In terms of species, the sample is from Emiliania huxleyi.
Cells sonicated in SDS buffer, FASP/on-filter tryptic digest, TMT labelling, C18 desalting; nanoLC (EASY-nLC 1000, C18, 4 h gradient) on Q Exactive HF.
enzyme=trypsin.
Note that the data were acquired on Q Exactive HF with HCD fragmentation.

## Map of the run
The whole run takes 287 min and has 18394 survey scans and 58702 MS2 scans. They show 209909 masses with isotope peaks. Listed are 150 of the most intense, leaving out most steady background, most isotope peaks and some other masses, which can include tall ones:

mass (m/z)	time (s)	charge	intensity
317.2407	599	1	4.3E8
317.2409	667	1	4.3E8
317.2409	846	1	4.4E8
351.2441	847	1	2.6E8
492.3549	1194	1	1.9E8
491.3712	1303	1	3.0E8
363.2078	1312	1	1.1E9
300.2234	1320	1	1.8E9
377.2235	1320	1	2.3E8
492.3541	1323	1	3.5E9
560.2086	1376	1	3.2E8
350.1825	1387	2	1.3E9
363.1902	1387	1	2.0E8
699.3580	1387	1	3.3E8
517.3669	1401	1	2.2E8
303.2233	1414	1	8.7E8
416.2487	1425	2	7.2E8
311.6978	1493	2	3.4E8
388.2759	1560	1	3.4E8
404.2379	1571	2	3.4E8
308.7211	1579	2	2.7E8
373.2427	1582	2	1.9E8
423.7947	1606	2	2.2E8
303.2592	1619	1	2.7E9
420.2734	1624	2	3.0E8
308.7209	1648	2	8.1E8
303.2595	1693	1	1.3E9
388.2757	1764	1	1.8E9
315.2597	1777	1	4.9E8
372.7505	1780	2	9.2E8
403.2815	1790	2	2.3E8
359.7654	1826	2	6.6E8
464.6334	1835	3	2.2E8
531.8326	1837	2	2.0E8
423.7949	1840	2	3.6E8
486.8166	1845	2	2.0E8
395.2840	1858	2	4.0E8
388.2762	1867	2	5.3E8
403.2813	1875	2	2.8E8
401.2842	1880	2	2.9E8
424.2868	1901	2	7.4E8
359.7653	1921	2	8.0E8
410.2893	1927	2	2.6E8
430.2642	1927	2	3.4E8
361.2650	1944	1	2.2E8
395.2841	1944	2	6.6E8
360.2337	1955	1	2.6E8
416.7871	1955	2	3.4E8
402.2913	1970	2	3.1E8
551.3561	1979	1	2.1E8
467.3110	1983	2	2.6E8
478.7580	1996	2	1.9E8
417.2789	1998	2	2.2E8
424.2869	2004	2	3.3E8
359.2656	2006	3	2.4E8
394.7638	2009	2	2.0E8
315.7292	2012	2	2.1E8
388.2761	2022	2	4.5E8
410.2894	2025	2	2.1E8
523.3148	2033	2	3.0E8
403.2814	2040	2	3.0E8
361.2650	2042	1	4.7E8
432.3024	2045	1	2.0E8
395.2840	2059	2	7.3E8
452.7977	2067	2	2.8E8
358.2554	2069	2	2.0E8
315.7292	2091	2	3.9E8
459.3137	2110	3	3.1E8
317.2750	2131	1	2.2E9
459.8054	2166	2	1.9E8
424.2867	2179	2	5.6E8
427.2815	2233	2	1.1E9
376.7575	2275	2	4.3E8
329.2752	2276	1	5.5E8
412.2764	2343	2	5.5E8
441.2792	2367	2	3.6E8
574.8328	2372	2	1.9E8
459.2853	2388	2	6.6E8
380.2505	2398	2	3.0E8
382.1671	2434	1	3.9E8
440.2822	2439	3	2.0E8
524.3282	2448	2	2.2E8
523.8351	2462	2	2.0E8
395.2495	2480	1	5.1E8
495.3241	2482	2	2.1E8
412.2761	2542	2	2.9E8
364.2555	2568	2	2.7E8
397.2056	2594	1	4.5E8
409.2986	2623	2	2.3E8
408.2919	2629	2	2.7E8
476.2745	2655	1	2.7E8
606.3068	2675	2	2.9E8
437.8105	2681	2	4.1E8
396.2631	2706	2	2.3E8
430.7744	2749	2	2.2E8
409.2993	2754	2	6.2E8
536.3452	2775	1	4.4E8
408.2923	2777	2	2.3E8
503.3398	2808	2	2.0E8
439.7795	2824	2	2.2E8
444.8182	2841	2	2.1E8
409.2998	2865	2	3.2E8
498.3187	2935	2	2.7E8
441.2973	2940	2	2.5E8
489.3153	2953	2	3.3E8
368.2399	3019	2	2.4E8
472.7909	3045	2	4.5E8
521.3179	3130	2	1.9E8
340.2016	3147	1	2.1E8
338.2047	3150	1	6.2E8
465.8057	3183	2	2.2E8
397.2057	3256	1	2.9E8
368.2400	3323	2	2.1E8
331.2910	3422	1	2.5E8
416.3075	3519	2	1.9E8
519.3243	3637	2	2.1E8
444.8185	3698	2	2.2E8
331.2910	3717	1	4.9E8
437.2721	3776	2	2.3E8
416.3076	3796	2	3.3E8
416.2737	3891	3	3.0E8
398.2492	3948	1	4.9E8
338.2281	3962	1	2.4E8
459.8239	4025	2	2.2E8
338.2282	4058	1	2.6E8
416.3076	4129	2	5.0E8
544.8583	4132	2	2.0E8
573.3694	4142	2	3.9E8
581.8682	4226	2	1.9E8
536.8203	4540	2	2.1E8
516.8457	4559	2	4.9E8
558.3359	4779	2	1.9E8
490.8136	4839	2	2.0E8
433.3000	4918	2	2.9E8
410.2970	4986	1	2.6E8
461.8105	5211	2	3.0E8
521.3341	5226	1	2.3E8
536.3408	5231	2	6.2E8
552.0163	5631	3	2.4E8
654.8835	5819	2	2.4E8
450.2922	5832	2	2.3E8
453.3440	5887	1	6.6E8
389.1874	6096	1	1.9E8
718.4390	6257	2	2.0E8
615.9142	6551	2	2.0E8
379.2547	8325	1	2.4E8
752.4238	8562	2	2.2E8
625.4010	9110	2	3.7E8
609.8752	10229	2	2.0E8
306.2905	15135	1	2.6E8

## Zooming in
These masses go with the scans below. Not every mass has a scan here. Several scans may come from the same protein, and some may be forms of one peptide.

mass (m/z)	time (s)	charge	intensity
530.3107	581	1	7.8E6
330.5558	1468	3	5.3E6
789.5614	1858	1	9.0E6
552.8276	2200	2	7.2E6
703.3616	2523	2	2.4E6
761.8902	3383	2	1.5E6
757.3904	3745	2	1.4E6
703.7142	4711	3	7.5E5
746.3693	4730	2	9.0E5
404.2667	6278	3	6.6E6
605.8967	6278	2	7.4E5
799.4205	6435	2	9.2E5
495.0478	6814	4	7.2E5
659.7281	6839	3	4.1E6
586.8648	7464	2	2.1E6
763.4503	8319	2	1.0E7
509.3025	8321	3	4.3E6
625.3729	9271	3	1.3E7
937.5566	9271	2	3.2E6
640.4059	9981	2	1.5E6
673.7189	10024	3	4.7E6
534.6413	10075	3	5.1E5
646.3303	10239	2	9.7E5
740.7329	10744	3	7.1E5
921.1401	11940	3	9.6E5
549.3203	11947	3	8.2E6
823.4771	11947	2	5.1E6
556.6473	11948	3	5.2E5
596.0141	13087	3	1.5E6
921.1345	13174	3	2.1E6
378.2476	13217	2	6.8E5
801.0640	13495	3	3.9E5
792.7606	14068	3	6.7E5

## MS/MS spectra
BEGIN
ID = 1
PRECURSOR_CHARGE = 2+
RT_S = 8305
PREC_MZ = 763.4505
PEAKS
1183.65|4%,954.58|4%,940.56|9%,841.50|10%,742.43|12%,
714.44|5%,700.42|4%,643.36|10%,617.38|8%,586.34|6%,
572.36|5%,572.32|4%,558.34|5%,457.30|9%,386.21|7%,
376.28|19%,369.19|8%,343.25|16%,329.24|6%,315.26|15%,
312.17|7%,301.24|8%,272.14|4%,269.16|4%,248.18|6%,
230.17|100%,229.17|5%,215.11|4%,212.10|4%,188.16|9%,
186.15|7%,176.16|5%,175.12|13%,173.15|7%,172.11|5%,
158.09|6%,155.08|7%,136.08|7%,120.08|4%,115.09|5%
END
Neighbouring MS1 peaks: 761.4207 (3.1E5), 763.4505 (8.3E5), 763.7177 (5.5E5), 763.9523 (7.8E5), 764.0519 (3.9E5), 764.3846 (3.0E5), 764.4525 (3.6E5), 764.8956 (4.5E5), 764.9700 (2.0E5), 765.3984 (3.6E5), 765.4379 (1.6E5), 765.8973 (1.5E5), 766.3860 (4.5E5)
Interpreted peaks: y1+ +R = 175.12; y4+ +GPG = 386.21; y6+ +SV = 572.32; y10+ = 940.56; y12+ +NE = 1183.65; b1+ +(+229.16)-L = 343.25; b2+ +N = 457.30; b3+ +E = 586.34; b4+ +G = 643.36; b5+ +V = 742.43; b6+ +V = 841.50; b7+ +I = 954.58; y1-NH3+ = 158.09; y2-NH3+ = 215.11; y3-NH3+ = 312.17; y4-NH3+ = 369.19; a1+ = 315.26; a3+ = 558.34; a5+ = 714.44; int. GPG = 212.10; cleaved tag = 230.17
Candidate peptides:
#1 (+229.16)-LNEGVVISVGPGR - 99%
Protein: Uncharacterized protein (EHUX00137_LOCUS18511, R1CYU7)

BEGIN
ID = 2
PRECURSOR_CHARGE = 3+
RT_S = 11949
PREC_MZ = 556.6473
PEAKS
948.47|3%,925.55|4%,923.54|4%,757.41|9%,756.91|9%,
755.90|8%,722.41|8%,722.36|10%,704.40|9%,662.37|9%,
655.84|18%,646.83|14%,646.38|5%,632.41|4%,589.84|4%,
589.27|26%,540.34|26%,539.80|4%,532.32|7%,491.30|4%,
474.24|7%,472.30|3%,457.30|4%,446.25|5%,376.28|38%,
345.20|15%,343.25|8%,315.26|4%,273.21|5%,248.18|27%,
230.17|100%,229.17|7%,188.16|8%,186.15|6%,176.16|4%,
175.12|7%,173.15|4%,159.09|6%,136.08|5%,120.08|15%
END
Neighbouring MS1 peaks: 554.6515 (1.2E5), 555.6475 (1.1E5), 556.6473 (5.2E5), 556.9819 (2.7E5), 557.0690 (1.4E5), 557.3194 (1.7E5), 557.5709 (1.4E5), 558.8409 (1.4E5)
Interpreted peaks: no ion series assigned
Candidate peptides: none found

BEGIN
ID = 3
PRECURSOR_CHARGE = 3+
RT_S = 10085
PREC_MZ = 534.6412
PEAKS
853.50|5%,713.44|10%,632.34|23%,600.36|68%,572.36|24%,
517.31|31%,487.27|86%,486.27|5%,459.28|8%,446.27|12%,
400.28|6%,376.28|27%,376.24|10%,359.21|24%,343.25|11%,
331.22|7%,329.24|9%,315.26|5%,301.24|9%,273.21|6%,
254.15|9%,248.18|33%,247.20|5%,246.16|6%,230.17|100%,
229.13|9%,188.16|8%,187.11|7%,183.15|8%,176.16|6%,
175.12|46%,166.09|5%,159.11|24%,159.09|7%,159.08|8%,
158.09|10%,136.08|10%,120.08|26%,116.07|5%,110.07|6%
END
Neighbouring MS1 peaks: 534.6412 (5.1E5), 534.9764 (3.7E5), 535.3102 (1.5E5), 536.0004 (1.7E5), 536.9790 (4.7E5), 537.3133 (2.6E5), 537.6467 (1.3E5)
Interpreted peaks: y1+ +R = 175.12; y2+ +A = 246.16; y4+ +SL = 446.27; y5+ +A = 517.31; y6+ +D = 632.34; b1+ +(+229.16)-E = 359.21; b2+ +Q = 487.27; b3+ +I = 600.36; b4+ +I = 713.44; y1-NH3+ = 158.09; y2-NH3+ = 229.13; b6-H2O+ = 853.50; a1+ = 331.22; a2+ = 459.28; a3+ = 572.36; int. AS = 159.08; int. SV-CO = 159.11; int. SV = 187.11; cleaved tag = 230.17
Candidate peptides:
#1 (+229.16)-EQIIASVDASLAR - 99%
Protein: NADP-dependent oxidoreductase domain-containing protein (EMIHUDRAFT_76803, R1DLD3)

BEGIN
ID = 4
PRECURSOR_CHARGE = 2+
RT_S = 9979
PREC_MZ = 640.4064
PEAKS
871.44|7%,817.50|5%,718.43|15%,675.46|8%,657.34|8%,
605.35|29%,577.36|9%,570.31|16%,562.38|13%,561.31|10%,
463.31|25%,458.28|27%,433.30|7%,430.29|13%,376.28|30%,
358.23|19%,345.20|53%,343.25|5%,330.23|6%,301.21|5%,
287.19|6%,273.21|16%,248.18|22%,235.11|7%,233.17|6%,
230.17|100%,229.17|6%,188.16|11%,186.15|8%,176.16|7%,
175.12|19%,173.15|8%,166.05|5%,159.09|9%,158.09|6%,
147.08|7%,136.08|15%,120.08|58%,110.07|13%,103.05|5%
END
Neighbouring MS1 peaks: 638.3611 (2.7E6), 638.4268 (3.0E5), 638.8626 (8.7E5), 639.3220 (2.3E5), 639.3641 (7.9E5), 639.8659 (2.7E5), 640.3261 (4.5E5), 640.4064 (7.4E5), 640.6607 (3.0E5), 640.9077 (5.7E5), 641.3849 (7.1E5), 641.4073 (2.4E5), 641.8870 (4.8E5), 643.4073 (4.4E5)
Interpreted peaks: y1+ +K(+229.16) = 376.28; y2+ +S = 463.31; y3+ +V = 562.38; y4+ +L = 675.46; b1+ +(+229.16)-D = 345.20; b2+ +L = 458.28; b3+ +F = 605.35; b4+ +L = 718.43; b5+ +V = 817.50; a2+ = 430.29; a3+ = 577.36; F immonium = 120.08; cleaved tag = 230.17
Candidate peptides:
#1 (+229.16)-DLFLVSK(+229.16) - 99%
Protein: Putative Aado-keto reductase (EMIHUDRAFT_455647, R1F4W7)

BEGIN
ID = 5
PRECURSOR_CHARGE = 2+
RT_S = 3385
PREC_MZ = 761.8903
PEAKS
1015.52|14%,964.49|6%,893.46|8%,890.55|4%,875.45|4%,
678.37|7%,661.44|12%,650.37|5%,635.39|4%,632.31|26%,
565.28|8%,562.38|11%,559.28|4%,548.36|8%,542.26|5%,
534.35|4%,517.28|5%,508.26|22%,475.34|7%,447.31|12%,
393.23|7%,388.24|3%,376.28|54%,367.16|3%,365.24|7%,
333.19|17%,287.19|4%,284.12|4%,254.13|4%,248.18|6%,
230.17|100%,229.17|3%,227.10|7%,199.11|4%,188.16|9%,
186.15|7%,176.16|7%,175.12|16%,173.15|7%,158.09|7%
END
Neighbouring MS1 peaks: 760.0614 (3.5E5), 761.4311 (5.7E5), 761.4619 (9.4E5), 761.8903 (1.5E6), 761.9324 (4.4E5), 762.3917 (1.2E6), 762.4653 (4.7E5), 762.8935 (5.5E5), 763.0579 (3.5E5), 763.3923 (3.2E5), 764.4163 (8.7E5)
Interpreted peaks: y1+ +R = 175.12; y3+ +GT = 333.19; y5+ +PE = 559.28; y10+ = 1015.52; b1+ +(+229.16)-Y = 393.23; b2+ +D = 508.26; b3+ +G = 565.28; b4+ +L = 678.37; b6+ +SQ = 893.46; b7+ +A = 964.49; y1-NH3+ = 158.09; y5-NH3+ = 542.26; b6-H2O+ = 875.45; a1+ = 365.24; a4+ = 650.37; int. PEG = 284.12; cleaved tag = 230.17
Candidate peptides:
#1 (+229.16)-YDGLSQAPEGTR - 99%
Protein: NADP-dependent oxidoreductase domain-containing protein (EMIHUDRAFT_76803, R1DLD3)

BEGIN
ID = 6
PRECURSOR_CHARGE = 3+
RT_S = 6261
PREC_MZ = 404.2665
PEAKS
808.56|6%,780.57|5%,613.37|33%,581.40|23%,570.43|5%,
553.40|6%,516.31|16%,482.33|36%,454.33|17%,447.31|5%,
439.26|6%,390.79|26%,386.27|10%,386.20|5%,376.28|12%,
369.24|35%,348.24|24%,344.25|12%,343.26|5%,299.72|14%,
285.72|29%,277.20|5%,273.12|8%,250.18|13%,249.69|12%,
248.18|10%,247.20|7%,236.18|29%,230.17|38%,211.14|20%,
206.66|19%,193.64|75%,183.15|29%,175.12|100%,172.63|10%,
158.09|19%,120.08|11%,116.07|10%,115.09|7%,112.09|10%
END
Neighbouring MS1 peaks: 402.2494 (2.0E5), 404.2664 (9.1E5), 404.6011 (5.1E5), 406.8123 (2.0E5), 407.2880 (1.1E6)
Interpreted peaks: y1+ +R = 175.12; y4+ +LLD = 516.31; y5+ +P = 613.37; b1+ +(+229.16)-R = 386.27; b1++ = 193.64; b2++ +L = 250.18; b3++ +V = 299.72; b4++ +P = 348.24; b5+ +L = 808.56; y1-NH3+ = 158.09; y2-NH3+ = 273.12; y3-NH3+ = 386.20; b2-NH3+ = 482.33; b3-NH3+ = 581.40; a3+ = 570.43; a5+ = 780.57; int. PL-CO = 183.15; int. PL = 211.14; int. PLLD = 439.26; R-NH3 immonium = 112.09; cleaved tag = 230.17
Candidate peptides:
#1 (+229.16)-RLVPLLDR - 99%
Protein: Uncharacterized protein (EHUX00137_LOCUS18511, R1CYU7)

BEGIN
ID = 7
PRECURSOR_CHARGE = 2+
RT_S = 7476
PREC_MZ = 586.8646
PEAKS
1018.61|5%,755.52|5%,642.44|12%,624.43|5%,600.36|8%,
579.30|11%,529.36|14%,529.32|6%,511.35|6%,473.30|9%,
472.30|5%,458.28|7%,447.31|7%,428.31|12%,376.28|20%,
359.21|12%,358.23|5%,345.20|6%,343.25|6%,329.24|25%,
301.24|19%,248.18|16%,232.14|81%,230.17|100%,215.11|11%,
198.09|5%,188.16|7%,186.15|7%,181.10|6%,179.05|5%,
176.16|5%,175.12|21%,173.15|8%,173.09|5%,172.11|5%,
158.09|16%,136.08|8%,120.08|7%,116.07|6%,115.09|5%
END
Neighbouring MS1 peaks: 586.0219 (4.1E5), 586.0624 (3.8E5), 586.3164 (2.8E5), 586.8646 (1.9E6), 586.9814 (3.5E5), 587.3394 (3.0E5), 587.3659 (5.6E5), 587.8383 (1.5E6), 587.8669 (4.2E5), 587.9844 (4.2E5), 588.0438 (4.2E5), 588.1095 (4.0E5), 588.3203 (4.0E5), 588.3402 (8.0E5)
Interpreted peaks: y1+ +R = 175.12; y2+ +G = 232.14; b1+ +(+229.16)-V = 329.24; b2+ +V = 428.31; b3+ +T = 529.36; b4+ +L = 642.44; b5+ +I = 755.52; y1-NH3+ = 158.09; y2-NH3+ = 215.11; b3-H2O+ = 511.35; b4-H2O+ = 624.43; a1+ = 301.24; cleaved tag = 230.17
Candidate peptides:
#1 (+229.16)-VVTLIADGR - 99%
Protein: Ubiquinol oxidase (EMIHUDRAFT_462437, R1FIP1)

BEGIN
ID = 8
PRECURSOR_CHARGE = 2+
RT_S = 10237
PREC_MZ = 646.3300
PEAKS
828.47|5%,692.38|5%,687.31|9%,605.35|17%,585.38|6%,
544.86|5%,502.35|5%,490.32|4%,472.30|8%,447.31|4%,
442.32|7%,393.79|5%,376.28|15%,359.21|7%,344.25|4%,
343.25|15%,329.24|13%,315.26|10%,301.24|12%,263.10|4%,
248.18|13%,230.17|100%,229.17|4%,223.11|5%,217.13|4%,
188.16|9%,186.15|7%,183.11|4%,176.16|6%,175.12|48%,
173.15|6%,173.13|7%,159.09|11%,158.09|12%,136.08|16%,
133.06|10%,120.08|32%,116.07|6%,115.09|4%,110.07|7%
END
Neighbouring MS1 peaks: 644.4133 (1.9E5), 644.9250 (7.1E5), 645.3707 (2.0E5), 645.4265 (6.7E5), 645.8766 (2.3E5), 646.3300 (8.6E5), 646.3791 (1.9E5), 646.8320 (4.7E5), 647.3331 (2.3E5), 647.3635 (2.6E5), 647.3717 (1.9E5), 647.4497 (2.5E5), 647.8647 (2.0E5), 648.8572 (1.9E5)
Interpreted peaks: y1+ +R = 175.12; y5+ = 687.31; b1+ +(+229.16)-L = 343.25; b2+ +F = 490.32; b3+ +D = 605.35; b4+ +S = 692.38; y1-NH3+ = 158.09; a1+ = 315.26; F immonium = 120.08; Y immonium = 136.08; cleaved tag = 230.17
Candidate peptides:
#1 (+229.16)-LFDSYFDR - 75%
Protein: NADP-dependent oxidoreductase domain-containing protein (EMIHUDRAFT_76803, R1DLD3), if the peptide is right

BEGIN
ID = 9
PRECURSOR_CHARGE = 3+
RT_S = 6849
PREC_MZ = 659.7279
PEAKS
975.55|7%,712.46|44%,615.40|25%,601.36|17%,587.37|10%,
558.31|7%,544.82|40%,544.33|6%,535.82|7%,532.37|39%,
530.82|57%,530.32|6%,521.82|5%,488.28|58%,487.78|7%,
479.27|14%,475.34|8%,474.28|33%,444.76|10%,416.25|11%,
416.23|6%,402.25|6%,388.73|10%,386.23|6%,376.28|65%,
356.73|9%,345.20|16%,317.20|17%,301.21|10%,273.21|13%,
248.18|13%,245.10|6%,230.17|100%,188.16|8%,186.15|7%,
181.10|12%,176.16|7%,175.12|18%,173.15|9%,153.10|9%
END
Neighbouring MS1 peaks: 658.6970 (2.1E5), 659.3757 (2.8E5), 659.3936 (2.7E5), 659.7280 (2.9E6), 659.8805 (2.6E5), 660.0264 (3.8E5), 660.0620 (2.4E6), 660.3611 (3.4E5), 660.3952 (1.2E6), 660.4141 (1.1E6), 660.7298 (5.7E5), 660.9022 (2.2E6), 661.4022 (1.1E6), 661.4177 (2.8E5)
Interpreted peaks: y1+ +K(+229.16) = 376.28; y2+ +V = 475.34; y3+ +G = 532.37; y5++ +PM(+15.99) = 388.73; b1+ +(+229.16)-D = 345.20; b3++ +K(+229.16)E = 416.25; b4++ +G = 444.76; b5+ +S = 975.55; b5++ = 488.28; b6++ +L = 544.82; b7++ +L = 601.36; y4-CH4SO+ = 615.40; y5-CH4SO+ = 712.46; y5-CH4SO++ = 356.73; b5-H2O++ = 479.27; b6-H2O++ = 535.82; a1+ = 317.20; int. PM(+15.99) = 245.10; int. K(+229.16)EG = 544.33; cleaved tag = 230.17
Candidate peptides:
#1 (+229.16)-DK(+229.16)EGSLLPM(+15.99)GVK(+229.16) - 99%
Protein: Uncharacterized protein (EHUX00137_LOCUS18511, R1CYU7)

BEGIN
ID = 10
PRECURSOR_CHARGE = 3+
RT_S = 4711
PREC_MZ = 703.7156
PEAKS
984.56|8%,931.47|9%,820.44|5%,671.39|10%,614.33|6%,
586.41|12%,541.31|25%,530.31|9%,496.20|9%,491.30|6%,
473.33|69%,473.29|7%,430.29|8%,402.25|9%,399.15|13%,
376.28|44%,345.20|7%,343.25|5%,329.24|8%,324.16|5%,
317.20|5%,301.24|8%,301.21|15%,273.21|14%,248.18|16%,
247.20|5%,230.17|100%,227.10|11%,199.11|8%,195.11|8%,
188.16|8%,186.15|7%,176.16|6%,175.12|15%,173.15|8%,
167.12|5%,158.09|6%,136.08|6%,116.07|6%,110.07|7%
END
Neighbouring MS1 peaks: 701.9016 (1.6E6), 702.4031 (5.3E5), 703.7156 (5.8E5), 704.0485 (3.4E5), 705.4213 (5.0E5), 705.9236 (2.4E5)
Interpreted peaks: y1+ +K(+229.16) = 376.28; y2+ +P = 473.33; y3+ +I = 586.41; y7+ = 984.56; y8++ +P = 541.31; b1+ +(+229.16)-A = 301.21; b2+ +T = 402.25; b3+ +Q = 530.31; b7+ = 931.47; a1+ = 273.21; int. PPE = 324.16; int. PEGD = 399.15; int. PPEGD = 496.20; cleaved tag = 230.17
Candidate peptides:
#1 (+229.16)-ATQSEGQPPPEGDIPK(+229.16) - 99%
Protein: Arf-GAP domain-containing protein (EMIHUDRAFT_631919, R1G2H7)

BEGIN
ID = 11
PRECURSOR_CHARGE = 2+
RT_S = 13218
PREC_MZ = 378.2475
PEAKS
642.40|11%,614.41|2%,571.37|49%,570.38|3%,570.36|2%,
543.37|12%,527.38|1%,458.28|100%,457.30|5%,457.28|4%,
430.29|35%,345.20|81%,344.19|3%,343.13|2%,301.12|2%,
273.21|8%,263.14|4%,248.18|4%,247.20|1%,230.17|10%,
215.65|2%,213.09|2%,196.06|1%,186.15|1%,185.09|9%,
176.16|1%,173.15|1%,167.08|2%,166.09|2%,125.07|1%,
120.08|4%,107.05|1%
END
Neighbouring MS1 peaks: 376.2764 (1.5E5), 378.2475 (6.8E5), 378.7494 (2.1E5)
Interpreted peaks: no ion series assigned
Candidate peptides: no reliable match

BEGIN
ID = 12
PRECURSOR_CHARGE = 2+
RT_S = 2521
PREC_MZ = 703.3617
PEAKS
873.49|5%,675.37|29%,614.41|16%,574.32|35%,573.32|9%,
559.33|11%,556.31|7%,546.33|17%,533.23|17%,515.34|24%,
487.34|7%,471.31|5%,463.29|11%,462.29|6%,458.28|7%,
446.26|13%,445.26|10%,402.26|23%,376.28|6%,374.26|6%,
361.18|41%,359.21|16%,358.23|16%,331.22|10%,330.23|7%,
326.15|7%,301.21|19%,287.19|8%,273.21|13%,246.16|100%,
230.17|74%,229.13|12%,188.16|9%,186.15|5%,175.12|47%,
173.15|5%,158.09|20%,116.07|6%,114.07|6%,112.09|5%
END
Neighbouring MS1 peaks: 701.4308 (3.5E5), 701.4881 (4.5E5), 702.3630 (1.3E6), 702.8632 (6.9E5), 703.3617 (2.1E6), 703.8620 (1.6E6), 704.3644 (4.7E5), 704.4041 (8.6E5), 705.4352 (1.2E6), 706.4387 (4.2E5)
Interpreted peaks: y1+ +R = 175.12; y2+ +A = 246.16; y3+ +D = 361.18; y5+ +GD = 533.23; b1+ +(+229.16)-A = 301.21; b2+ +T = 402.26; b3+ +L = 515.34; b4+ +V = 614.41; b7+ +SGD = 873.49; y1-NH3+ = 158.09; y2-NH3+ = 229.13; a1+ = 273.21; a2+ = 374.26; a3+ = 487.34; R-NH3 immonium = 112.09; cleaved tag = 230.17
Candidate peptides:
#1 (+229.16)-ATLVSGDGDDAR - 99%
Protein: Ubiquinol oxidase (EMIHUDRAFT_462437, R1FIP1)

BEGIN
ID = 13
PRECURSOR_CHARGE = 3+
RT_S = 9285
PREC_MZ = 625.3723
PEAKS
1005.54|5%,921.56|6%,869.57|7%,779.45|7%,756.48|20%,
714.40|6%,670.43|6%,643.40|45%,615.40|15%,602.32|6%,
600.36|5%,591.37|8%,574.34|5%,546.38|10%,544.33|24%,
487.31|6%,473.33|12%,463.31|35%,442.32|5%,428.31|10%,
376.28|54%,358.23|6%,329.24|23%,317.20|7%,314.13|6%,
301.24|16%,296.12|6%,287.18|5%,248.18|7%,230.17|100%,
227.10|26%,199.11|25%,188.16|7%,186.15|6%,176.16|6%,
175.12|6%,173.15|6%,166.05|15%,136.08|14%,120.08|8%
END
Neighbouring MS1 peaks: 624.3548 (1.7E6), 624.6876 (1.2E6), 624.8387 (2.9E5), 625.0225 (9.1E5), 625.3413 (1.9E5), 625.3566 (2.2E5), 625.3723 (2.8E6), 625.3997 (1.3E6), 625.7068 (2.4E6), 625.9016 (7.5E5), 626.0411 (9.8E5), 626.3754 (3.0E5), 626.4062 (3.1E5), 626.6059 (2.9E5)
Interpreted peaks: y1+ +K(+229.16) = 376.28; y2+ +S = 463.31; y3+ +Q = 591.37; y5+ +ST = 779.45; y7+ +PE = 1005.54; b1+ +(+229.16)-S = 317.20; b3+ +IG = 487.31; b4+ +G = 544.33; b5+ +V = 643.40; b6+ +L = 756.48; b7+ +L = 869.57; y3-NH3+ = 574.34; y3-H2O++ = 287.18; y12-NH3++ = 714.40; a5+ = 615.40; int. PES-H2O = 296.12; int. PES = 314.13; cleaved tag = 230.17
Candidate peptides:
#1 (+229.16)-SIGGVLLPESTQSK(+229.16) - 99%
Protein: Uncharacterized protein (EHUX00137_LOCUS18511, R1CYU7)

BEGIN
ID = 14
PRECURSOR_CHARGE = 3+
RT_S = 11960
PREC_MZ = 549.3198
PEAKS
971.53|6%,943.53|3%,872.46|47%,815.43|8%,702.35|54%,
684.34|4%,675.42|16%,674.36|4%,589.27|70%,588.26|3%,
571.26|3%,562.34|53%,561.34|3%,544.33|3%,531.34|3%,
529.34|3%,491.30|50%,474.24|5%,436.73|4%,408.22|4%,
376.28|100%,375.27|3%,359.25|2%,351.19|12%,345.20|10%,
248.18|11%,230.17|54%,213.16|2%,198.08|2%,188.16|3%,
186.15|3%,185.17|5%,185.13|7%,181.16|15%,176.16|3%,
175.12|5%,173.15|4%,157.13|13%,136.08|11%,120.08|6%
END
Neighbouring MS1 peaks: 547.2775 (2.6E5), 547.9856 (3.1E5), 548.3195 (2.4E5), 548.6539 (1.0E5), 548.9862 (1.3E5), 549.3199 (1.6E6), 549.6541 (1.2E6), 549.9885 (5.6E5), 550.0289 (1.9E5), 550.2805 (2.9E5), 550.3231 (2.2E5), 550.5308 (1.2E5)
Interpreted peaks: y1+ +K(+229.16) = 376.28; y2+ +D = 491.30; y3+ +A = 562.34; y4+ +L = 675.42; b1+ +(+229.16)-D = 345.20; b2+ +E = 474.24; b3+ +D = 589.27; b4+ +I = 702.35; b5+ +L = 815.43; b6+ +G = 872.46; b7+ +V = 971.53; y1-NH3+ = 359.25; y3-H2O+ = 544.33; b3-H2O+ = 571.26; b4-H2O+ = 684.34; a4+ = 674.36; a7+ = 943.53; int. LA-CO = 157.13; int. LA = 185.13; int. VL-CO = 185.17; int. VL = 213.16; cleaved tag = 230.17
Candidate peptides:
#1 (+229.16)-DEDILGVLADK(+229.16) - 99%
Protein: Uncharacterized protein (EHUX00137_LOCUS18511, R1CYU7)

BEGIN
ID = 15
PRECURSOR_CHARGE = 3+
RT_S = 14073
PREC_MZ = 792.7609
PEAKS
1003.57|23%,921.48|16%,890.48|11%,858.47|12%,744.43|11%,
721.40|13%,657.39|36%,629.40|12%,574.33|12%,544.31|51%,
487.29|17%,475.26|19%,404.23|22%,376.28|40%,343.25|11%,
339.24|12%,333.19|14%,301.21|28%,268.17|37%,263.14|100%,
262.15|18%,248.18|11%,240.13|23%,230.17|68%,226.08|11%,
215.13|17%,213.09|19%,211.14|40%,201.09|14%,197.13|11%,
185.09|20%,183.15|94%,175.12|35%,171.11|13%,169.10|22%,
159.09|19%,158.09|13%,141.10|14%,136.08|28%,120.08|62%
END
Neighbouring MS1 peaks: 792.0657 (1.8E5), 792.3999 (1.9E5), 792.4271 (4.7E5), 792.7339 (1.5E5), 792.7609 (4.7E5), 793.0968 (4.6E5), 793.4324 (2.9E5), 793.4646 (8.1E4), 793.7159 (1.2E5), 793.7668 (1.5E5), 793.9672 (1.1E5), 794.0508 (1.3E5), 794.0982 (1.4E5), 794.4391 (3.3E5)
Interpreted peaks: y1+ +R = 175.12; y2+ +S = 262.15; y3+ +A = 333.19; y4+ +A = 404.23; y5+ +A = 475.26; y6+ +V = 574.33; y7+ +F = 721.40; y9+ +AE = 921.48; b1+ +(+229.16)-A = 301.21; b2+ +W = 487.29; b3+ +G = 544.31; b4+ +L = 657.39; b5+ +S = 744.43; b6+ +N = 858.47; y1-NH3+ = 158.09; a4+ = 629.40; int. PLG = 268.17; F immonium = 120.08; W immonium = 159.09; cleaved tag = 230.17
Candidate peptides:
#1 (+229.16)-AWGLSNETPLGVAEFVAAASR picked at isotope +1 - 99%
Protein: NADP-dependent oxidoreductase domain-containing protein (EMIHUDRAFT_76803, R1DLD3)

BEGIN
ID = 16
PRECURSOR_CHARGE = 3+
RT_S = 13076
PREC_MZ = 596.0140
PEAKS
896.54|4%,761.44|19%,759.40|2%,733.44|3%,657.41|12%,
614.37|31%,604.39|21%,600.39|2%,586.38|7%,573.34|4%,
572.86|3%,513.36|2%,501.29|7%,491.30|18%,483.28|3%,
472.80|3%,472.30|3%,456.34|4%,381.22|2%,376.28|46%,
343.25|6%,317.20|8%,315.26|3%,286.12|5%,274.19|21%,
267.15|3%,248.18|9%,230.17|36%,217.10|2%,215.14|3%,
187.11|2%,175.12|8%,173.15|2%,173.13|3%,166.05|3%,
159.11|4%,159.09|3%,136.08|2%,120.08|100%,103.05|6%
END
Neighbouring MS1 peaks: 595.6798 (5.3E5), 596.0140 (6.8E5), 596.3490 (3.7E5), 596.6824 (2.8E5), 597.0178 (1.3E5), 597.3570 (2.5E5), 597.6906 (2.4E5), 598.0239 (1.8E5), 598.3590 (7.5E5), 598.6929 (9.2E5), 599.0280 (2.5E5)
Interpreted peaks: y1+ +R = 175.12; y2+ +V = 274.19; y5+ +AID = 573.34; y7+ +AD = 759.40; b1+ +(+229.16)-L = 343.25; b2+ +I = 456.34; b3+ +G = 513.36; b4+ +S = 600.39; b5+ +G = 657.41; b8-H2O+ = 896.54; a1+ = 315.26; cleaved tag = 230.17
Candidate peptides:
#1 (+229.16)-LIGSGLGSIADAIDVR - 98%
Protein: Uncharacterized protein (EMIHUDRAFT_470586, R1BZE2)

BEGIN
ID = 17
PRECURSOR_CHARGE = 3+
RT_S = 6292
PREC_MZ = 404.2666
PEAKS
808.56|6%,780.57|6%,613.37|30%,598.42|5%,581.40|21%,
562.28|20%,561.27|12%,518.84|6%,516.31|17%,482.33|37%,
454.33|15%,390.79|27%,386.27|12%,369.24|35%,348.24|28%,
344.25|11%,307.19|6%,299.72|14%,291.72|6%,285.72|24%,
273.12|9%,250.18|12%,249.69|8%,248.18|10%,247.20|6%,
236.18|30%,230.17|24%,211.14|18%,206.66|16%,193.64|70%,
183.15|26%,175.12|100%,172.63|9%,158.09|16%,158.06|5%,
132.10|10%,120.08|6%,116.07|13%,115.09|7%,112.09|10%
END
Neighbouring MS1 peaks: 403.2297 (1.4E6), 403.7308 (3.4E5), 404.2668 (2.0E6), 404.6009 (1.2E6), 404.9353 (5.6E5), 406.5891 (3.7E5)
Same precursor as scan 6. The peaks in common include scan 6's b1++, b2++, b3++, b4++, b5+, y1+, y4+ and y5+.
Interpreted peaks: y1+ +R = 175.12; y4+ +LLD = 516.31; y5+ +P = 613.37; y5++ = 307.19; b1+ +(+229.16)-R = 386.27; b1++ = 193.64; b2++ +L = 250.18; b3+ +V = 598.42; b3++ = 299.72; b4++ +P = 348.24; b5+ +L = 808.56; b7++ +LD = 518.84; y1-NH3+ = 158.09; y2-NH3+ = 273.12; b2-NH3+ = 482.33; b3-NH3+ = 581.40; a5+ = 780.57; int. PL-CO = 183.15; int. PL = 211.14; R-NH3 immonium = 112.09; cleaved tag = 230.17
Candidate peptides:
#1 (+229.16)-RLVPLLDR - 99%
Protein: Uncharacterized protein (EHUX00137_LOCUS18511, R1CYU7)

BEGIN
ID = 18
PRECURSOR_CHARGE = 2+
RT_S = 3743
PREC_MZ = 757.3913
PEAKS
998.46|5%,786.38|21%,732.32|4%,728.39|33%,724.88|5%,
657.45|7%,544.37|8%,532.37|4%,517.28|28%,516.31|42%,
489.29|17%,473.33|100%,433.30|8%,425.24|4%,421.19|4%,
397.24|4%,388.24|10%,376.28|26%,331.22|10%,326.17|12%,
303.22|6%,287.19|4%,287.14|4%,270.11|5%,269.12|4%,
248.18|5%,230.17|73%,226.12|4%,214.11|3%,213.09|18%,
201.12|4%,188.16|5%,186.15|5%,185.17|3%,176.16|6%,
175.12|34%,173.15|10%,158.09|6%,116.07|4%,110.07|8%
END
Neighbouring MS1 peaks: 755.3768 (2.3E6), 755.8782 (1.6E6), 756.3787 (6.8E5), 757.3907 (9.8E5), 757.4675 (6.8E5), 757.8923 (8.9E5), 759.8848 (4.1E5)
Interpreted peaks: y1+ +R = 175.12; y4+ +LVE = 516.31; y6+ +PD = 728.39; b1+ +(+229.16)-T = 331.22; b2+ +G = 388.24; b3+ +E = 517.28; b6+ +PGD = 786.38; b8+ +PD = 998.46; y1-NH3+ = 158.09; y2-NH3+ = 287.14; a1+ = 303.22; a3+ = 489.29; int. PGD = 270.11; int. PDL = 326.17; int. PDLV = 425.24; cleaved tag = 230.17
Candidate peptides:
#1 (+229.16)-TGEPGDPDLVER - 99%
Protein: Fatty acid desaturase domain-containing protein (EHUX00137_LOCUS23641, A0A7S3SP88)

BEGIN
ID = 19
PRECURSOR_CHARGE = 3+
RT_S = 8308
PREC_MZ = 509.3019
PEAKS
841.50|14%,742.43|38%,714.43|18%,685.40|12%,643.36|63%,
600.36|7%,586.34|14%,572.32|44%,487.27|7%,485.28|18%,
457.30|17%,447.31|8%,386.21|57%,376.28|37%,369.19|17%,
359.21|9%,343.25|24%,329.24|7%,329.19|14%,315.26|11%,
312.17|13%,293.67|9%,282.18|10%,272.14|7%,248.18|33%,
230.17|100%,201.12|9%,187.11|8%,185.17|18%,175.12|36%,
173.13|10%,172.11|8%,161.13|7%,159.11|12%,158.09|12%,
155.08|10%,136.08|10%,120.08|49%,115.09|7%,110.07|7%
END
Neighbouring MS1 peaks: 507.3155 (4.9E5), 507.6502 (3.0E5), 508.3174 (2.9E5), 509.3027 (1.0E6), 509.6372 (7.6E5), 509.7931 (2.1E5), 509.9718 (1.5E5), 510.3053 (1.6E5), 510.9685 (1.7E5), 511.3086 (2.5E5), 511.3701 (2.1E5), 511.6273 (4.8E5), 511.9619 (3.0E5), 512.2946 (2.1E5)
Same neutral mass as scan 1, in a different charge state and at about the same time. Shared peaks include that scan's b2+, b3+, b4+, b5+, b6+, y1+, y4+ and y6+.
Interpreted peaks: y1+ +R = 175.12; y3+ +PG = 329.19; y4+ +G = 386.21; y5+ +V = 485.28; y6+ +S = 572.32; y7+ +I = 685.40; b1+ +(+229.16)-L = 343.25; b2+ +N = 457.30; b3+ +E = 586.34; b4+ +G = 643.36; b5+ +V = 742.43; b6+ +V = 841.50; y1-NH3+ = 158.09; y3-NH3+ = 312.17; y4-NH3+ = 369.19; a1+ = 315.26; a5+ = 714.43; int. GP = 155.08; int. SV-CO = 159.11; int. IS-CO = 173.13; int. SV = 187.11; int. IS = 201.12; cleaved tag = 230.17
Candidate peptides:
#1 (+229.16)-LNEGVVISVGPGR - 99%
Protein: Uncharacterized protein (EHUX00137_LOCUS18511, R1CYU7)

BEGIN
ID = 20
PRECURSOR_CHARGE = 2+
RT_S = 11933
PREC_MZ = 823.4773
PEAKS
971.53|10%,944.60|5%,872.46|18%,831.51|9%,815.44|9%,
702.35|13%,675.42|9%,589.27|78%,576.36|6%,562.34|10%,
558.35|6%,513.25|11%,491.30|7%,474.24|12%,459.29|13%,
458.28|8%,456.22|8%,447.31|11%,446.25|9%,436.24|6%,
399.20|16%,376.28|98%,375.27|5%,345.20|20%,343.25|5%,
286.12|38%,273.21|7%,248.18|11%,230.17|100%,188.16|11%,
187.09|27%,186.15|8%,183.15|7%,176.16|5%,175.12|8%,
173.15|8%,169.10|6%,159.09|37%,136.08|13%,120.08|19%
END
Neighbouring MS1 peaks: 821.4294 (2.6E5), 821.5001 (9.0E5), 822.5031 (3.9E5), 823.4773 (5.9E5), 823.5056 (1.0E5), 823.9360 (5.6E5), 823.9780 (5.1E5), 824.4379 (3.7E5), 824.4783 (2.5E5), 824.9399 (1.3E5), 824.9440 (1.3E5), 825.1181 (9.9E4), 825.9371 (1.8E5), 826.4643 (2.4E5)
Same neutral mass as scan 14, at another charge and at about the same time. Recurring here: that scan's b4+, b5+, b6+, b7+, y1+, y2+, y3+ and y4+.
Interpreted peaks: y1+ +K(+229.16) = 376.28; y2+ +D = 491.30; y3+ +A = 562.34; y4+ +L = 675.42; y6+ +GV = 831.51; y7+ +L = 944.60; b1+ +(+229.16)-D = 345.20; b2+ +E = 474.24; b3+ +D = 589.27; b4+ +I = 702.35; b5+ +L = 815.44; b6+ +G = 872.46; b7+ +V = 971.53; b2-H2O+ = 456.22; a2+ = 446.25; cleaved tag = 230.17
Candidate peptides:
#1 (+229.16)-DEDILGVLADK(+229.16) - 99%
Protein: Uncharacterized protein (EHUX00137_LOCUS18511, R1CYU7)

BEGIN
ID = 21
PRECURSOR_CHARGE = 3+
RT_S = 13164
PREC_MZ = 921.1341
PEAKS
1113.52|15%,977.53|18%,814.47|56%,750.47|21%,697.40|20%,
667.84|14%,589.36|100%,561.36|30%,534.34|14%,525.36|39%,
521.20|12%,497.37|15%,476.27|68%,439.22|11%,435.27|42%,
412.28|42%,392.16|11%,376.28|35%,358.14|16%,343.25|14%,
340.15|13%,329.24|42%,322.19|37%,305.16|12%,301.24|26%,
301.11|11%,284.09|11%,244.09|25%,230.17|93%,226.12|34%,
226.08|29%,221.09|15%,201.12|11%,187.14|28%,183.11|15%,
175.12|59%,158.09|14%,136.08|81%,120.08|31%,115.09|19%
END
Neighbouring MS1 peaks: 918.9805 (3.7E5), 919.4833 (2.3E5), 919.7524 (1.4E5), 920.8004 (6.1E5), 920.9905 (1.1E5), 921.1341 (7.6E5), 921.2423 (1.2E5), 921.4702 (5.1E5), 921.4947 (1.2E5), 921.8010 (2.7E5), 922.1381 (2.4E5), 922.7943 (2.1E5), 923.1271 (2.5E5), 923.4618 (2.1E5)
Interpreted peaks: y1+ +R = 175.12; y2+ +F = 322.19; y3+ +L = 435.27; y4+ +V = 534.34; y5+ +Y = 697.40; y9+ = 1113.52; b1+ +(+229.16)-V = 329.24; b2+ +M(+15.99) = 476.27; b3+ +L = 589.36; b5+ +PQ = 814.47; b6+ +Y = 977.53; y1-NH3+ = 158.09; y2-NH3+ = 305.16; b2-CH4SO+ = 412.28; b3-CH4SO+ = 525.36; b5-CH4SO+ = 750.47; a1+ = 301.24; a3+ = 561.36; int. VT-H2O = 183.11; int. VT = 201.12; int. YG = 221.09; int. NE-H2O = 226.08; int. PQ = 226.12; int. NE = 244.09; int. GNE = 301.11; int. GGNE = 358.14; int. YGGN = 392.16; F immonium = 120.08; Y immonium = 136.08; cleaved tag = 230.17
Candidate peptides:
#1 (+229.16)-VM(+15.99)LPQYGGNEVTLGDEDYVLFR picked at isotope +1 - 99%
Protein: Uncharacterized protein (EHUX00137_LOCUS18511, R1CYU7)

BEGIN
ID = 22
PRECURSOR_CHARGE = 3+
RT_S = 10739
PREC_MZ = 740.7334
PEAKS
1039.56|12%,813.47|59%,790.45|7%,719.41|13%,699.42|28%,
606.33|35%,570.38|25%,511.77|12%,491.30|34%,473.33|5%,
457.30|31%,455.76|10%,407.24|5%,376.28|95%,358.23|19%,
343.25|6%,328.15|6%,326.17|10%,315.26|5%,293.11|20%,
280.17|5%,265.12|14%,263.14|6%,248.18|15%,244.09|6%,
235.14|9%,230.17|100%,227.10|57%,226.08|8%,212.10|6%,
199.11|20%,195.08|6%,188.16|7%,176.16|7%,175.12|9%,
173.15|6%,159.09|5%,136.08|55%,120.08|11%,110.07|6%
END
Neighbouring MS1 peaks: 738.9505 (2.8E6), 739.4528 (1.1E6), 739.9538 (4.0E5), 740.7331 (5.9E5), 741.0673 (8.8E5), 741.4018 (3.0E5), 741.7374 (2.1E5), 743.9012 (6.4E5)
Interpreted peaks: y1+ +K(+229.16) = 376.28; y2+ +D = 491.30; y3+ +D = 606.33; y4+ +L = 719.41; y5+ +A = 790.45; b2+ +(+229.16)-GA = 358.23; b3+ +V = 457.30; b4+ +L = 570.38; b5+ +E = 699.42; b6+ +N = 813.47; b8+ +PE = 1039.56; int. PE-CO = 199.11; int. NP = 212.10; int. EN-H2O = 226.08; int. PE = 227.10; int. VY-CO = 235.14; int. EN = 244.09; int. VY = 263.14; int. YE-CO = 265.12; int. YE = 293.11; int. PEV = 326.17; Y immonium = 136.08; cleaved tag = 230.17
Candidate peptides:
#1 (+229.16)-GAVLENPEVYEALDDK(+229.16) - 99%
Protein: a variant or close relative of Ubiquinol oxidase (EMIHUDRAFT_462437, R1FIP1)

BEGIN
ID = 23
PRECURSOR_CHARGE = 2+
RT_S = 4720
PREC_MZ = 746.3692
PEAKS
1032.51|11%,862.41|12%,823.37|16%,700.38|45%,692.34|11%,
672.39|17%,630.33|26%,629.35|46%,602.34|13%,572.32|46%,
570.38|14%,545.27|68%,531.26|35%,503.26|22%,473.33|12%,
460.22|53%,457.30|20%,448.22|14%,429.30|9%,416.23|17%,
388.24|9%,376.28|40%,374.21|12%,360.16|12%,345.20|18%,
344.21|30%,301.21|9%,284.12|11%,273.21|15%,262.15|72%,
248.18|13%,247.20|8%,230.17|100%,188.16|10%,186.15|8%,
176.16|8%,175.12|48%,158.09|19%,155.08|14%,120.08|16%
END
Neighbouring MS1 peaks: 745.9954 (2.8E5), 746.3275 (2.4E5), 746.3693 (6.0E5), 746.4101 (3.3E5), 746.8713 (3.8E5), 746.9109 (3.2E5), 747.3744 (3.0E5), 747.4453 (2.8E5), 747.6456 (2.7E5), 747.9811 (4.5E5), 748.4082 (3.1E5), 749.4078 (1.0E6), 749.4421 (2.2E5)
Interpreted peaks: y1+ +R = 175.12; y3+ +QA = 374.21; y4+ +E = 503.26; y7+ +PFD = 862.41; y9+ +AV = 1032.51; b1+ +(+229.16)-D = 345.20; b2+ +D = 460.22; b3+ +A = 531.26; b4+ +V = 630.33; y1-NH3+ = 158.09; a4+ = 602.34; int. PFD = 360.16; F immonium = 120.08; cleaved tag = 230.17
Candidate peptides:
#1 (+229.16)-DDAVPFDEQAR - 99%
Protein: NADP-dependent oxidoreductase domain-containing protein (EMIHUDRAFT_76803, R1DLD3)

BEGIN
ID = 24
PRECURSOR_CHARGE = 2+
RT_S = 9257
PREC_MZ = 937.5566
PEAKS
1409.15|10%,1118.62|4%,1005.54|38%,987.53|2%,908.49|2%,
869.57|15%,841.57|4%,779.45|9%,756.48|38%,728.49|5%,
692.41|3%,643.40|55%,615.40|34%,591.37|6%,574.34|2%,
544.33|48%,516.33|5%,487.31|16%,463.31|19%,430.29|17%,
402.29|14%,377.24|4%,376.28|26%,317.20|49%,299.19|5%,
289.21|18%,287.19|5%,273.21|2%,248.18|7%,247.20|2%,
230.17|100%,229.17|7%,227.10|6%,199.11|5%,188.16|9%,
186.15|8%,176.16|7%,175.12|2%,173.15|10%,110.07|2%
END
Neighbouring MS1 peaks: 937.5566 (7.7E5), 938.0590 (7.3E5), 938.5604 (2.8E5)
The same neutral mass as scan 13, in a different charge state and at about the same time. Recurring here: that scan's b5+, b6+, b7+, y1+, y2+, y3+, y5+ and y7+.
Interpreted peaks: y1+ +K(+229.16) = 376.28; y2+ +S = 463.31; y3+ +Q = 591.37; y4+ +T = 692.41; y5+ +S = 779.45; y6+ +E = 908.49; y7+ +P = 1005.54; y8+ +L = 1118.62; b1+ +(+229.16)-S = 317.20; b2+ +I = 430.29; b3+ +G = 487.31; b4+ +G = 544.33; b5+ +V = 643.40; b6+ +L = 756.48; b7+ +L = 869.57; y3-NH3+ = 574.34; y7-H2O+ = 987.53; a1+ = 289.21; a2+ = 402.29; a4+ = 516.33; a5+ = 615.40; a6+ = 728.49; a7+ = 841.57; int. PE-CO = 199.11; int. PE = 227.10; cleaved tag = 230.17
Candidate peptides:
#1 (+229.16)-SIGGVLLPESTQSK(+229.16) - 99%
Protein: Uncharacterized protein (EHUX00137_LOCUS18511, R1CYU7)

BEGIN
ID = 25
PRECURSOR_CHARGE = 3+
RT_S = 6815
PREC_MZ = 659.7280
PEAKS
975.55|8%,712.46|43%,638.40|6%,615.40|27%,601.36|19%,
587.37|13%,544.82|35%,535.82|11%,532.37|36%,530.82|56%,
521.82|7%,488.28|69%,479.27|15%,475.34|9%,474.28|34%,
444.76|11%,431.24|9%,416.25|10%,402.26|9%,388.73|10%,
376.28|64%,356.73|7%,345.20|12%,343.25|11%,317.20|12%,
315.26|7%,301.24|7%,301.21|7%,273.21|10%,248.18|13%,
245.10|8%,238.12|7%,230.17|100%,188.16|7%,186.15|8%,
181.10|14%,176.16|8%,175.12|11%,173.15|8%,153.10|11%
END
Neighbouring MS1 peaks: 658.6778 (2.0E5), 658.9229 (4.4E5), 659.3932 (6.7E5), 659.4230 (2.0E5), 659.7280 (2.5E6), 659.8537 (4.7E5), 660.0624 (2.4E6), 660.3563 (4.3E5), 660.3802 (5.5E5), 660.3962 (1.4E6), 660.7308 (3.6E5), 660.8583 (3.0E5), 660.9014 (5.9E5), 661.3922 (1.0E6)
Same precursor as scan 9. Recurring here: that scan's b5+, b5++, b6++, b7++, y1+, y2+, y3+ and y5++.
Interpreted peaks: y1+ +K(+229.16) = 376.28; y2+ +V = 475.34; y3+ +G = 532.37; y5++ +PM(+15.99) = 388.73; b1+ +(+229.16)-D = 345.20; b3++ +K(+229.16)E = 416.25; b4++ +G = 444.76; b5+ +S = 975.55; b5++ = 488.28; b6++ +L = 544.82; b7++ +L = 601.36; y4-CH4SO+ = 615.40; y5-CH4SO+ = 712.46; y5-CH4SO++ = 356.73; b5-H2O++ = 479.27; b6-H2O++ = 535.82; a1+ = 317.20; parent-CH4SO+++ = 638.40; int. PM(+15.99) = 245.10; cleaved tag = 230.17
Candidate peptides:
#1 (+229.16)-DK(+229.16)EGSLLPM(+15.99)GVK(+229.16) - 99%
Protein: Uncharacterized protein (EHUX00137_LOCUS18511, R1CYU7)

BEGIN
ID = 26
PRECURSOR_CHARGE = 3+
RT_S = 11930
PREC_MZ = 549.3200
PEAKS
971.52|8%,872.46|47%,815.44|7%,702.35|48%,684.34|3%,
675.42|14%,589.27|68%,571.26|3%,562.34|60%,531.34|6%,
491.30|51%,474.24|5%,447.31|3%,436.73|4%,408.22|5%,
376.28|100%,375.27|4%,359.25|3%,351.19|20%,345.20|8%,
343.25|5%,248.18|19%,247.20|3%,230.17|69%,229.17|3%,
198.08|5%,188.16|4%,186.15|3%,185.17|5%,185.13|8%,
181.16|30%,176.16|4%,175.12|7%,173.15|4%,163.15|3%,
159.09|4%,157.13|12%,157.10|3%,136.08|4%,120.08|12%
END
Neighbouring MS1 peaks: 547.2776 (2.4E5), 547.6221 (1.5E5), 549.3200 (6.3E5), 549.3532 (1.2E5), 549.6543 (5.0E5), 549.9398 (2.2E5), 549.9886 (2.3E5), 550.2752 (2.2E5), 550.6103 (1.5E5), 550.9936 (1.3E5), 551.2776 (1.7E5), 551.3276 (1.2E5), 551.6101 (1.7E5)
The same precursor as scan 14. Shared peaks include that scan's b4+, b5+, b6+, b7+, y1+, y2+, y3+ and y4+.
Interpreted peaks: y1+ +K(+229.16) = 376.28; y2+ +D = 491.30; y3+ +A = 562.34; y4+ +L = 675.42; b1+ +(+229.16)-D = 345.20; b2+ +E = 474.24; b3+ +D = 589.27; b4+ +I = 702.35; b5+ +L = 815.44; b6+ +G = 872.46; b7+ +V = 971.52; y1-NH3+ = 359.25; b3-H2O+ = 571.26; b4-H2O+ = 684.34; int. GV = 157.10; int. LA-CO = 157.13; int. LA = 185.13; cleaved tag = 230.17
Candidate peptides:
#1 (+229.16)-DEDILGVLADK(+229.16) - 99%
Protein: Uncharacterized protein (EHUX00137_LOCUS18511, R1CYU7)

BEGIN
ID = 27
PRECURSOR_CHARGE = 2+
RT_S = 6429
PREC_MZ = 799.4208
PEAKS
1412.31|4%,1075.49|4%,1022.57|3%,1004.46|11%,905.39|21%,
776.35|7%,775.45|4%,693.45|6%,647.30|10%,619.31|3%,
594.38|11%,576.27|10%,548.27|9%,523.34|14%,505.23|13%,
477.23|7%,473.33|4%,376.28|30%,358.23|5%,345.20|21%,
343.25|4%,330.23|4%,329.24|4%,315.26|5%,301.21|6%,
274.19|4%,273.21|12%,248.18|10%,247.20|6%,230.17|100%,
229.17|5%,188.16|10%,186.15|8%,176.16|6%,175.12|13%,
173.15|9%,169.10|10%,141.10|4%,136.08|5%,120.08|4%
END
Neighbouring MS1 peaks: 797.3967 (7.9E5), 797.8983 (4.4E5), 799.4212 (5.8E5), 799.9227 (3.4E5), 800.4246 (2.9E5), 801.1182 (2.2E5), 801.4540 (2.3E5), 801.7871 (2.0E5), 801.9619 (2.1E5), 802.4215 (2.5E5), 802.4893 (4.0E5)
Interpreted peaks: y1+ +K(+229.16) = 376.28; y2+ +F = 523.34; y3+ +A = 594.38; y4+ +V = 693.45; y7+ +AEE = 1022.57; b1+ +(+229.16)-D = 345.20; b2+ +C(+57.02) = 505.23; b3+ +A = 576.27; b4+ +A = 647.30; b5+ +E = 776.35; b6+ +E = 905.39; b7+ +V = 1004.46; b8+ +A = 1075.49; a2+ = 477.23; a3+ = 548.27; a4+ = 619.31; F immonium = 120.08; cleaved tag = 230.17
Candidate peptides:
#1 (+229.16)-DC(+57.02)AAEEVAFK(+229.16) - 99%
Protein: Ubiquinol oxidase (EMIHUDRAFT_462437, R1FIP1)

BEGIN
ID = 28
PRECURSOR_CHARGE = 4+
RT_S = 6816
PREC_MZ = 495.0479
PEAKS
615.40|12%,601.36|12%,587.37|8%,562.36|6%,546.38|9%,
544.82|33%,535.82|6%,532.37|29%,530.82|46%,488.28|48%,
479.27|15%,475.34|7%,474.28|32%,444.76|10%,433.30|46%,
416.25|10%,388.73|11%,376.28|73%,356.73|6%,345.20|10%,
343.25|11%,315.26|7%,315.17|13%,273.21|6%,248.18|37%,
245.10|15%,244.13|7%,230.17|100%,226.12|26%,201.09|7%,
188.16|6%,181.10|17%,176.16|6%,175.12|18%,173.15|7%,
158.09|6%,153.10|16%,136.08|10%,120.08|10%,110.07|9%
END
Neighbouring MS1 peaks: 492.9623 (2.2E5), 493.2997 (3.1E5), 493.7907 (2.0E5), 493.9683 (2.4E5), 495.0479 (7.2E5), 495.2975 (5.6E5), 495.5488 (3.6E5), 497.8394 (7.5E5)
The same neutral mass as scan 25, in a different charge state and at about the same time. The peaks in common include scan 25's b4++, b5++, b6++, b7++, y1+, y2+, y3+ and y5++.
Interpreted peaks: y1+ +K(+229.16) = 376.28; y2+ +V = 475.34; y3+ +G = 532.37; y5++ +PM(+15.99) = 388.73; b1+ +(+229.16)-D = 345.20; b3++ +K(+229.16)E = 416.25; b4++ +G = 444.76; b5++ +S = 488.28; b6++ +L = 544.82; b7++ +L = 601.36; y4-CH4SO+ = 615.40; y5-CH4SO++ = 356.73; b5-H2O++ = 479.27; b6-H2O++ = 535.82; cleaved tag = 230.17
Candidate peptides:
#1 (+229.16)-DK(+229.16)EGSLLPM(+15.99)GVK(+229.16) - 99%
Protein: Uncharacterized protein (EHUX00137_LOCUS18511, R1CYU7)

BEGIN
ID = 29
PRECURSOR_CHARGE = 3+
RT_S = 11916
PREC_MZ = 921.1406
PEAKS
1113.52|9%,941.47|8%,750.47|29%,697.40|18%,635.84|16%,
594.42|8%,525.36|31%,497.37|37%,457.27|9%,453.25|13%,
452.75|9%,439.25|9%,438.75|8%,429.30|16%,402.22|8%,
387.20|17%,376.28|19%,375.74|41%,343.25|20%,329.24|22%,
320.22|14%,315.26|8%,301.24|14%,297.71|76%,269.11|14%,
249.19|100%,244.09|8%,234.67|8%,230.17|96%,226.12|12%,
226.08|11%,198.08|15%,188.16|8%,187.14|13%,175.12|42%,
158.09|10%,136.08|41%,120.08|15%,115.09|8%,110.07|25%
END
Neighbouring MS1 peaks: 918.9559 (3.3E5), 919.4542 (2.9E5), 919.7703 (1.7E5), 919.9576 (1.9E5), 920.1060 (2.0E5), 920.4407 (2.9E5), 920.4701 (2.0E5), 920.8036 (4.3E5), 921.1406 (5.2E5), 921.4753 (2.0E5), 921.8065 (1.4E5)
Interpreted peaks: y1+ +R = 175.12; y5+ = 697.40; y7+ +ED = 941.47; y9+ +GD = 1113.52; b1+ +(+229.16)-V = 329.24; y1-NH3+ = 158.09; b3-CH4SO+ = 525.36; b5-CH4SO+ = 750.47; a1+ = 301.24; F immonium = 120.08; Y immonium = 136.08; cleaved tag = 230.17
Candidate peptides:
#1 (+229.16)-VM(+15.99)LPQYGGNEVTLGDEDYVLFR picked at isotope +1 - 55%
Protein: Uncharacterized protein (EHUX00137_LOCUS18511, R1CYU7), if the peptide is right

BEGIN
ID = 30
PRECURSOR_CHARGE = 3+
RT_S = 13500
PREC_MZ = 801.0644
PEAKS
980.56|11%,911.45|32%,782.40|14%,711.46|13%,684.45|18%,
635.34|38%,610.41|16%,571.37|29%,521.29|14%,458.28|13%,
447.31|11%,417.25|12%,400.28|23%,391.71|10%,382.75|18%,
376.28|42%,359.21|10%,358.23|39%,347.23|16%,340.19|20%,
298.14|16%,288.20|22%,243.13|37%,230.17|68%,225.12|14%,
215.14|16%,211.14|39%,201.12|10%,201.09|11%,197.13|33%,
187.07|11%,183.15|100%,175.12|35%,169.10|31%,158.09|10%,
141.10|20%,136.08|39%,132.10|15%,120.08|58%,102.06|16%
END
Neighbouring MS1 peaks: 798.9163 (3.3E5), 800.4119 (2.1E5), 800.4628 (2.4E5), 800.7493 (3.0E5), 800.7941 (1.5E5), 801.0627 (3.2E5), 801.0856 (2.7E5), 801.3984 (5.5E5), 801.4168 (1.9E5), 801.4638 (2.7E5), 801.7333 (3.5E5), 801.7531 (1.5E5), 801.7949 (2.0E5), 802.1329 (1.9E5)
Interpreted peaks: y1+ +R = 175.12; y2+ +L = 288.20; y3+ +E = 417.25; b1+ +(+229.16)-Q = 358.23; b2+ +Y = 521.29; b3+ +N = 635.34; b4+ +F = 782.40; b5+ +E = 911.45; y1-NH3+ = 158.09; int. ELP = 340.19; E immonium = 102.06; F immonium = 120.08; Y immonium = 136.08; cleaved tag = 230.17
Candidate peptides:
#1 (+229.16)-QYNFELPIEIDDYDELR - 99%
Protein: Ubiquinol oxidase (EMIHUDRAFT_462437, R1FIP1)

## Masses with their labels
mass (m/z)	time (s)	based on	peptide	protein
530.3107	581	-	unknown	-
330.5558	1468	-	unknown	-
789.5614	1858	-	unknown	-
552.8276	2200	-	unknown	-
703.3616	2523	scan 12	(+229.16)-ATLVSGDGDDAR	Ubiquinol oxidase (R1FIP1)
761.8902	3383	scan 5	(+229.16)-YDGLSQAPEGTR	NADP-dependent oxidoreductase domain-containing protein (R1DLD3)
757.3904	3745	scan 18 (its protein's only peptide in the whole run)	(+229.16)-TGEPGDPDLVER	Fatty acid desaturase domain-containing protein (A0A7S3SP88) (rests on one peptide)
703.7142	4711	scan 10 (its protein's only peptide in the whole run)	(+229.16)-ATQSEGQPPPEGDIPK(+229.16)	Arf-GAP domain-containing protein (R1G2H7) (rests on one peptide)
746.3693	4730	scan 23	(+229.16)-DDAVPFDEQAR	NADP-dependent oxidoreductase domain-containing protein (R1DLD3)
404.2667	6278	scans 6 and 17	(+229.16)-RLVPLLDR	Uncharacterized protein (R1CYU7)
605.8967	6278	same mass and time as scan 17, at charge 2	(+229.16)-RLVPLLDR	Uncharacterized protein (R1CYU7)
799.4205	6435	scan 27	(+229.16)-DC(+57.02)AAEEVAFK(+229.16)	Ubiquinol oxidase (R1FIP1)
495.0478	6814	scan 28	(+229.16)-DK(+229.16)EGSLLPM(+15.99)GVK(+229.16)	Uncharacterized protein (R1CYU7)
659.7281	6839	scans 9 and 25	(+229.16)-DK(+229.16)EGSLLPM(+15.99)GVK(+229.16)	Uncharacterized protein (R1CYU7)
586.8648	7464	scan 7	(+229.16)-VVTLIADGR	Ubiquinol oxidase (R1FIP1)
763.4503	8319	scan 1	(+229.16)-LNEGVVISVGPGR	Uncharacterized protein (R1CYU7)
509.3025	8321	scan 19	(+229.16)-LNEGVVISVGPGR	Uncharacterized protein (R1CYU7)
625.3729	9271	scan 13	(+229.16)-SIGGVLLPESTQSK(+229.16)	Uncharacterized protein (R1CYU7)
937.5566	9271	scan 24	(+229.16)-SIGGVLLPESTQSK(+229.16)	Uncharacterized protein (R1CYU7)
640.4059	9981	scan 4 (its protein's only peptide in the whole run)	(+229.16)-DLFLVSK(+229.16)	Putative Aado-keto reductase (R1F4W7) (rests on one peptide)
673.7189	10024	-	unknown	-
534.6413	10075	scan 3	(+229.16)-EQIIASVDASLAR	NADP-dependent oxidoreductase domain-containing protein (R1DLD3)
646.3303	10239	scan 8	(+229.16)-LFDSYFDR (uncertain)	NADP-dependent oxidoreductase domain-containing protein (R1DLD3), if the peptide is right
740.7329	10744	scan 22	(+229.16)-GAVLENPEVYEALDDK(+229.16)	a variant or close relative of Ubiquinol oxidase (R1FIP1)
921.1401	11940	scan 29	(+229.16)-VM(+15.99)LPQYGGNEVTLGDEDYVLFR picked at isotope +1 (uncertain)	Uncharacterized protein (R1CYU7), if the peptide is right
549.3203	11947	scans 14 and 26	(+229.16)-DEDILGVLADK(+229.16)	Uncharacterized protein (R1CYU7)
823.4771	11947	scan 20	(+229.16)-DEDILGVLADK(+229.16)	Uncharacterized protein (R1CYU7)
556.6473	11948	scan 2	unknown	-
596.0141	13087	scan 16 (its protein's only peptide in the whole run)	(+229.16)-LIGSGLGSIADAIDVR	Uncharacterized protein (R1BZE2) (rests on one peptide)
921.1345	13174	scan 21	(+229.16)-VM(+15.99)LPQYGGNEVTLGDEDYVLFR picked at isotope +1	Uncharacterized protein (R1CYU7)
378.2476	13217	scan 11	unknown	-
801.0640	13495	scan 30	(+229.16)-QYNFELPIEIDDYDELR	Ubiquinol oxidase (R1FIP1)
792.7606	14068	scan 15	(+229.16)-AWGLSNETPLGVAEFVAAASR picked at isotope +1	NADP-dependent oxidoreductase domain-containing protein (R1DLD3)

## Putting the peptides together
- Scans 1, 6, 9, 13, 14, 17, 19, 20, 21, 24, 25, 26 and 28: 6 peptides of Uncharacterized protein (EHUX00137_LOCUS18511, R1CYU7). These scans cover residues 5-12, 24-50, 52-63 and 68-100 of its 100 residues. Scan 29 may belong here too.
- Scans 3, 5, 15 and 23: 4 peptides of NADP-dependent oxidoreductase domain-containing protein (EMIHUDRAFT_76803, R1DLD3). These scans cover residues 109-121, 154-164, 177-197 and 247-258 of its 357 residues. Scan 8 may belong here too.
- Scans 7, 12, 22, 27 and 30: 5 peptides of Ubiquinol oxidase (EMIHUDRAFT_462437, R1FIP1) or of its close relatives.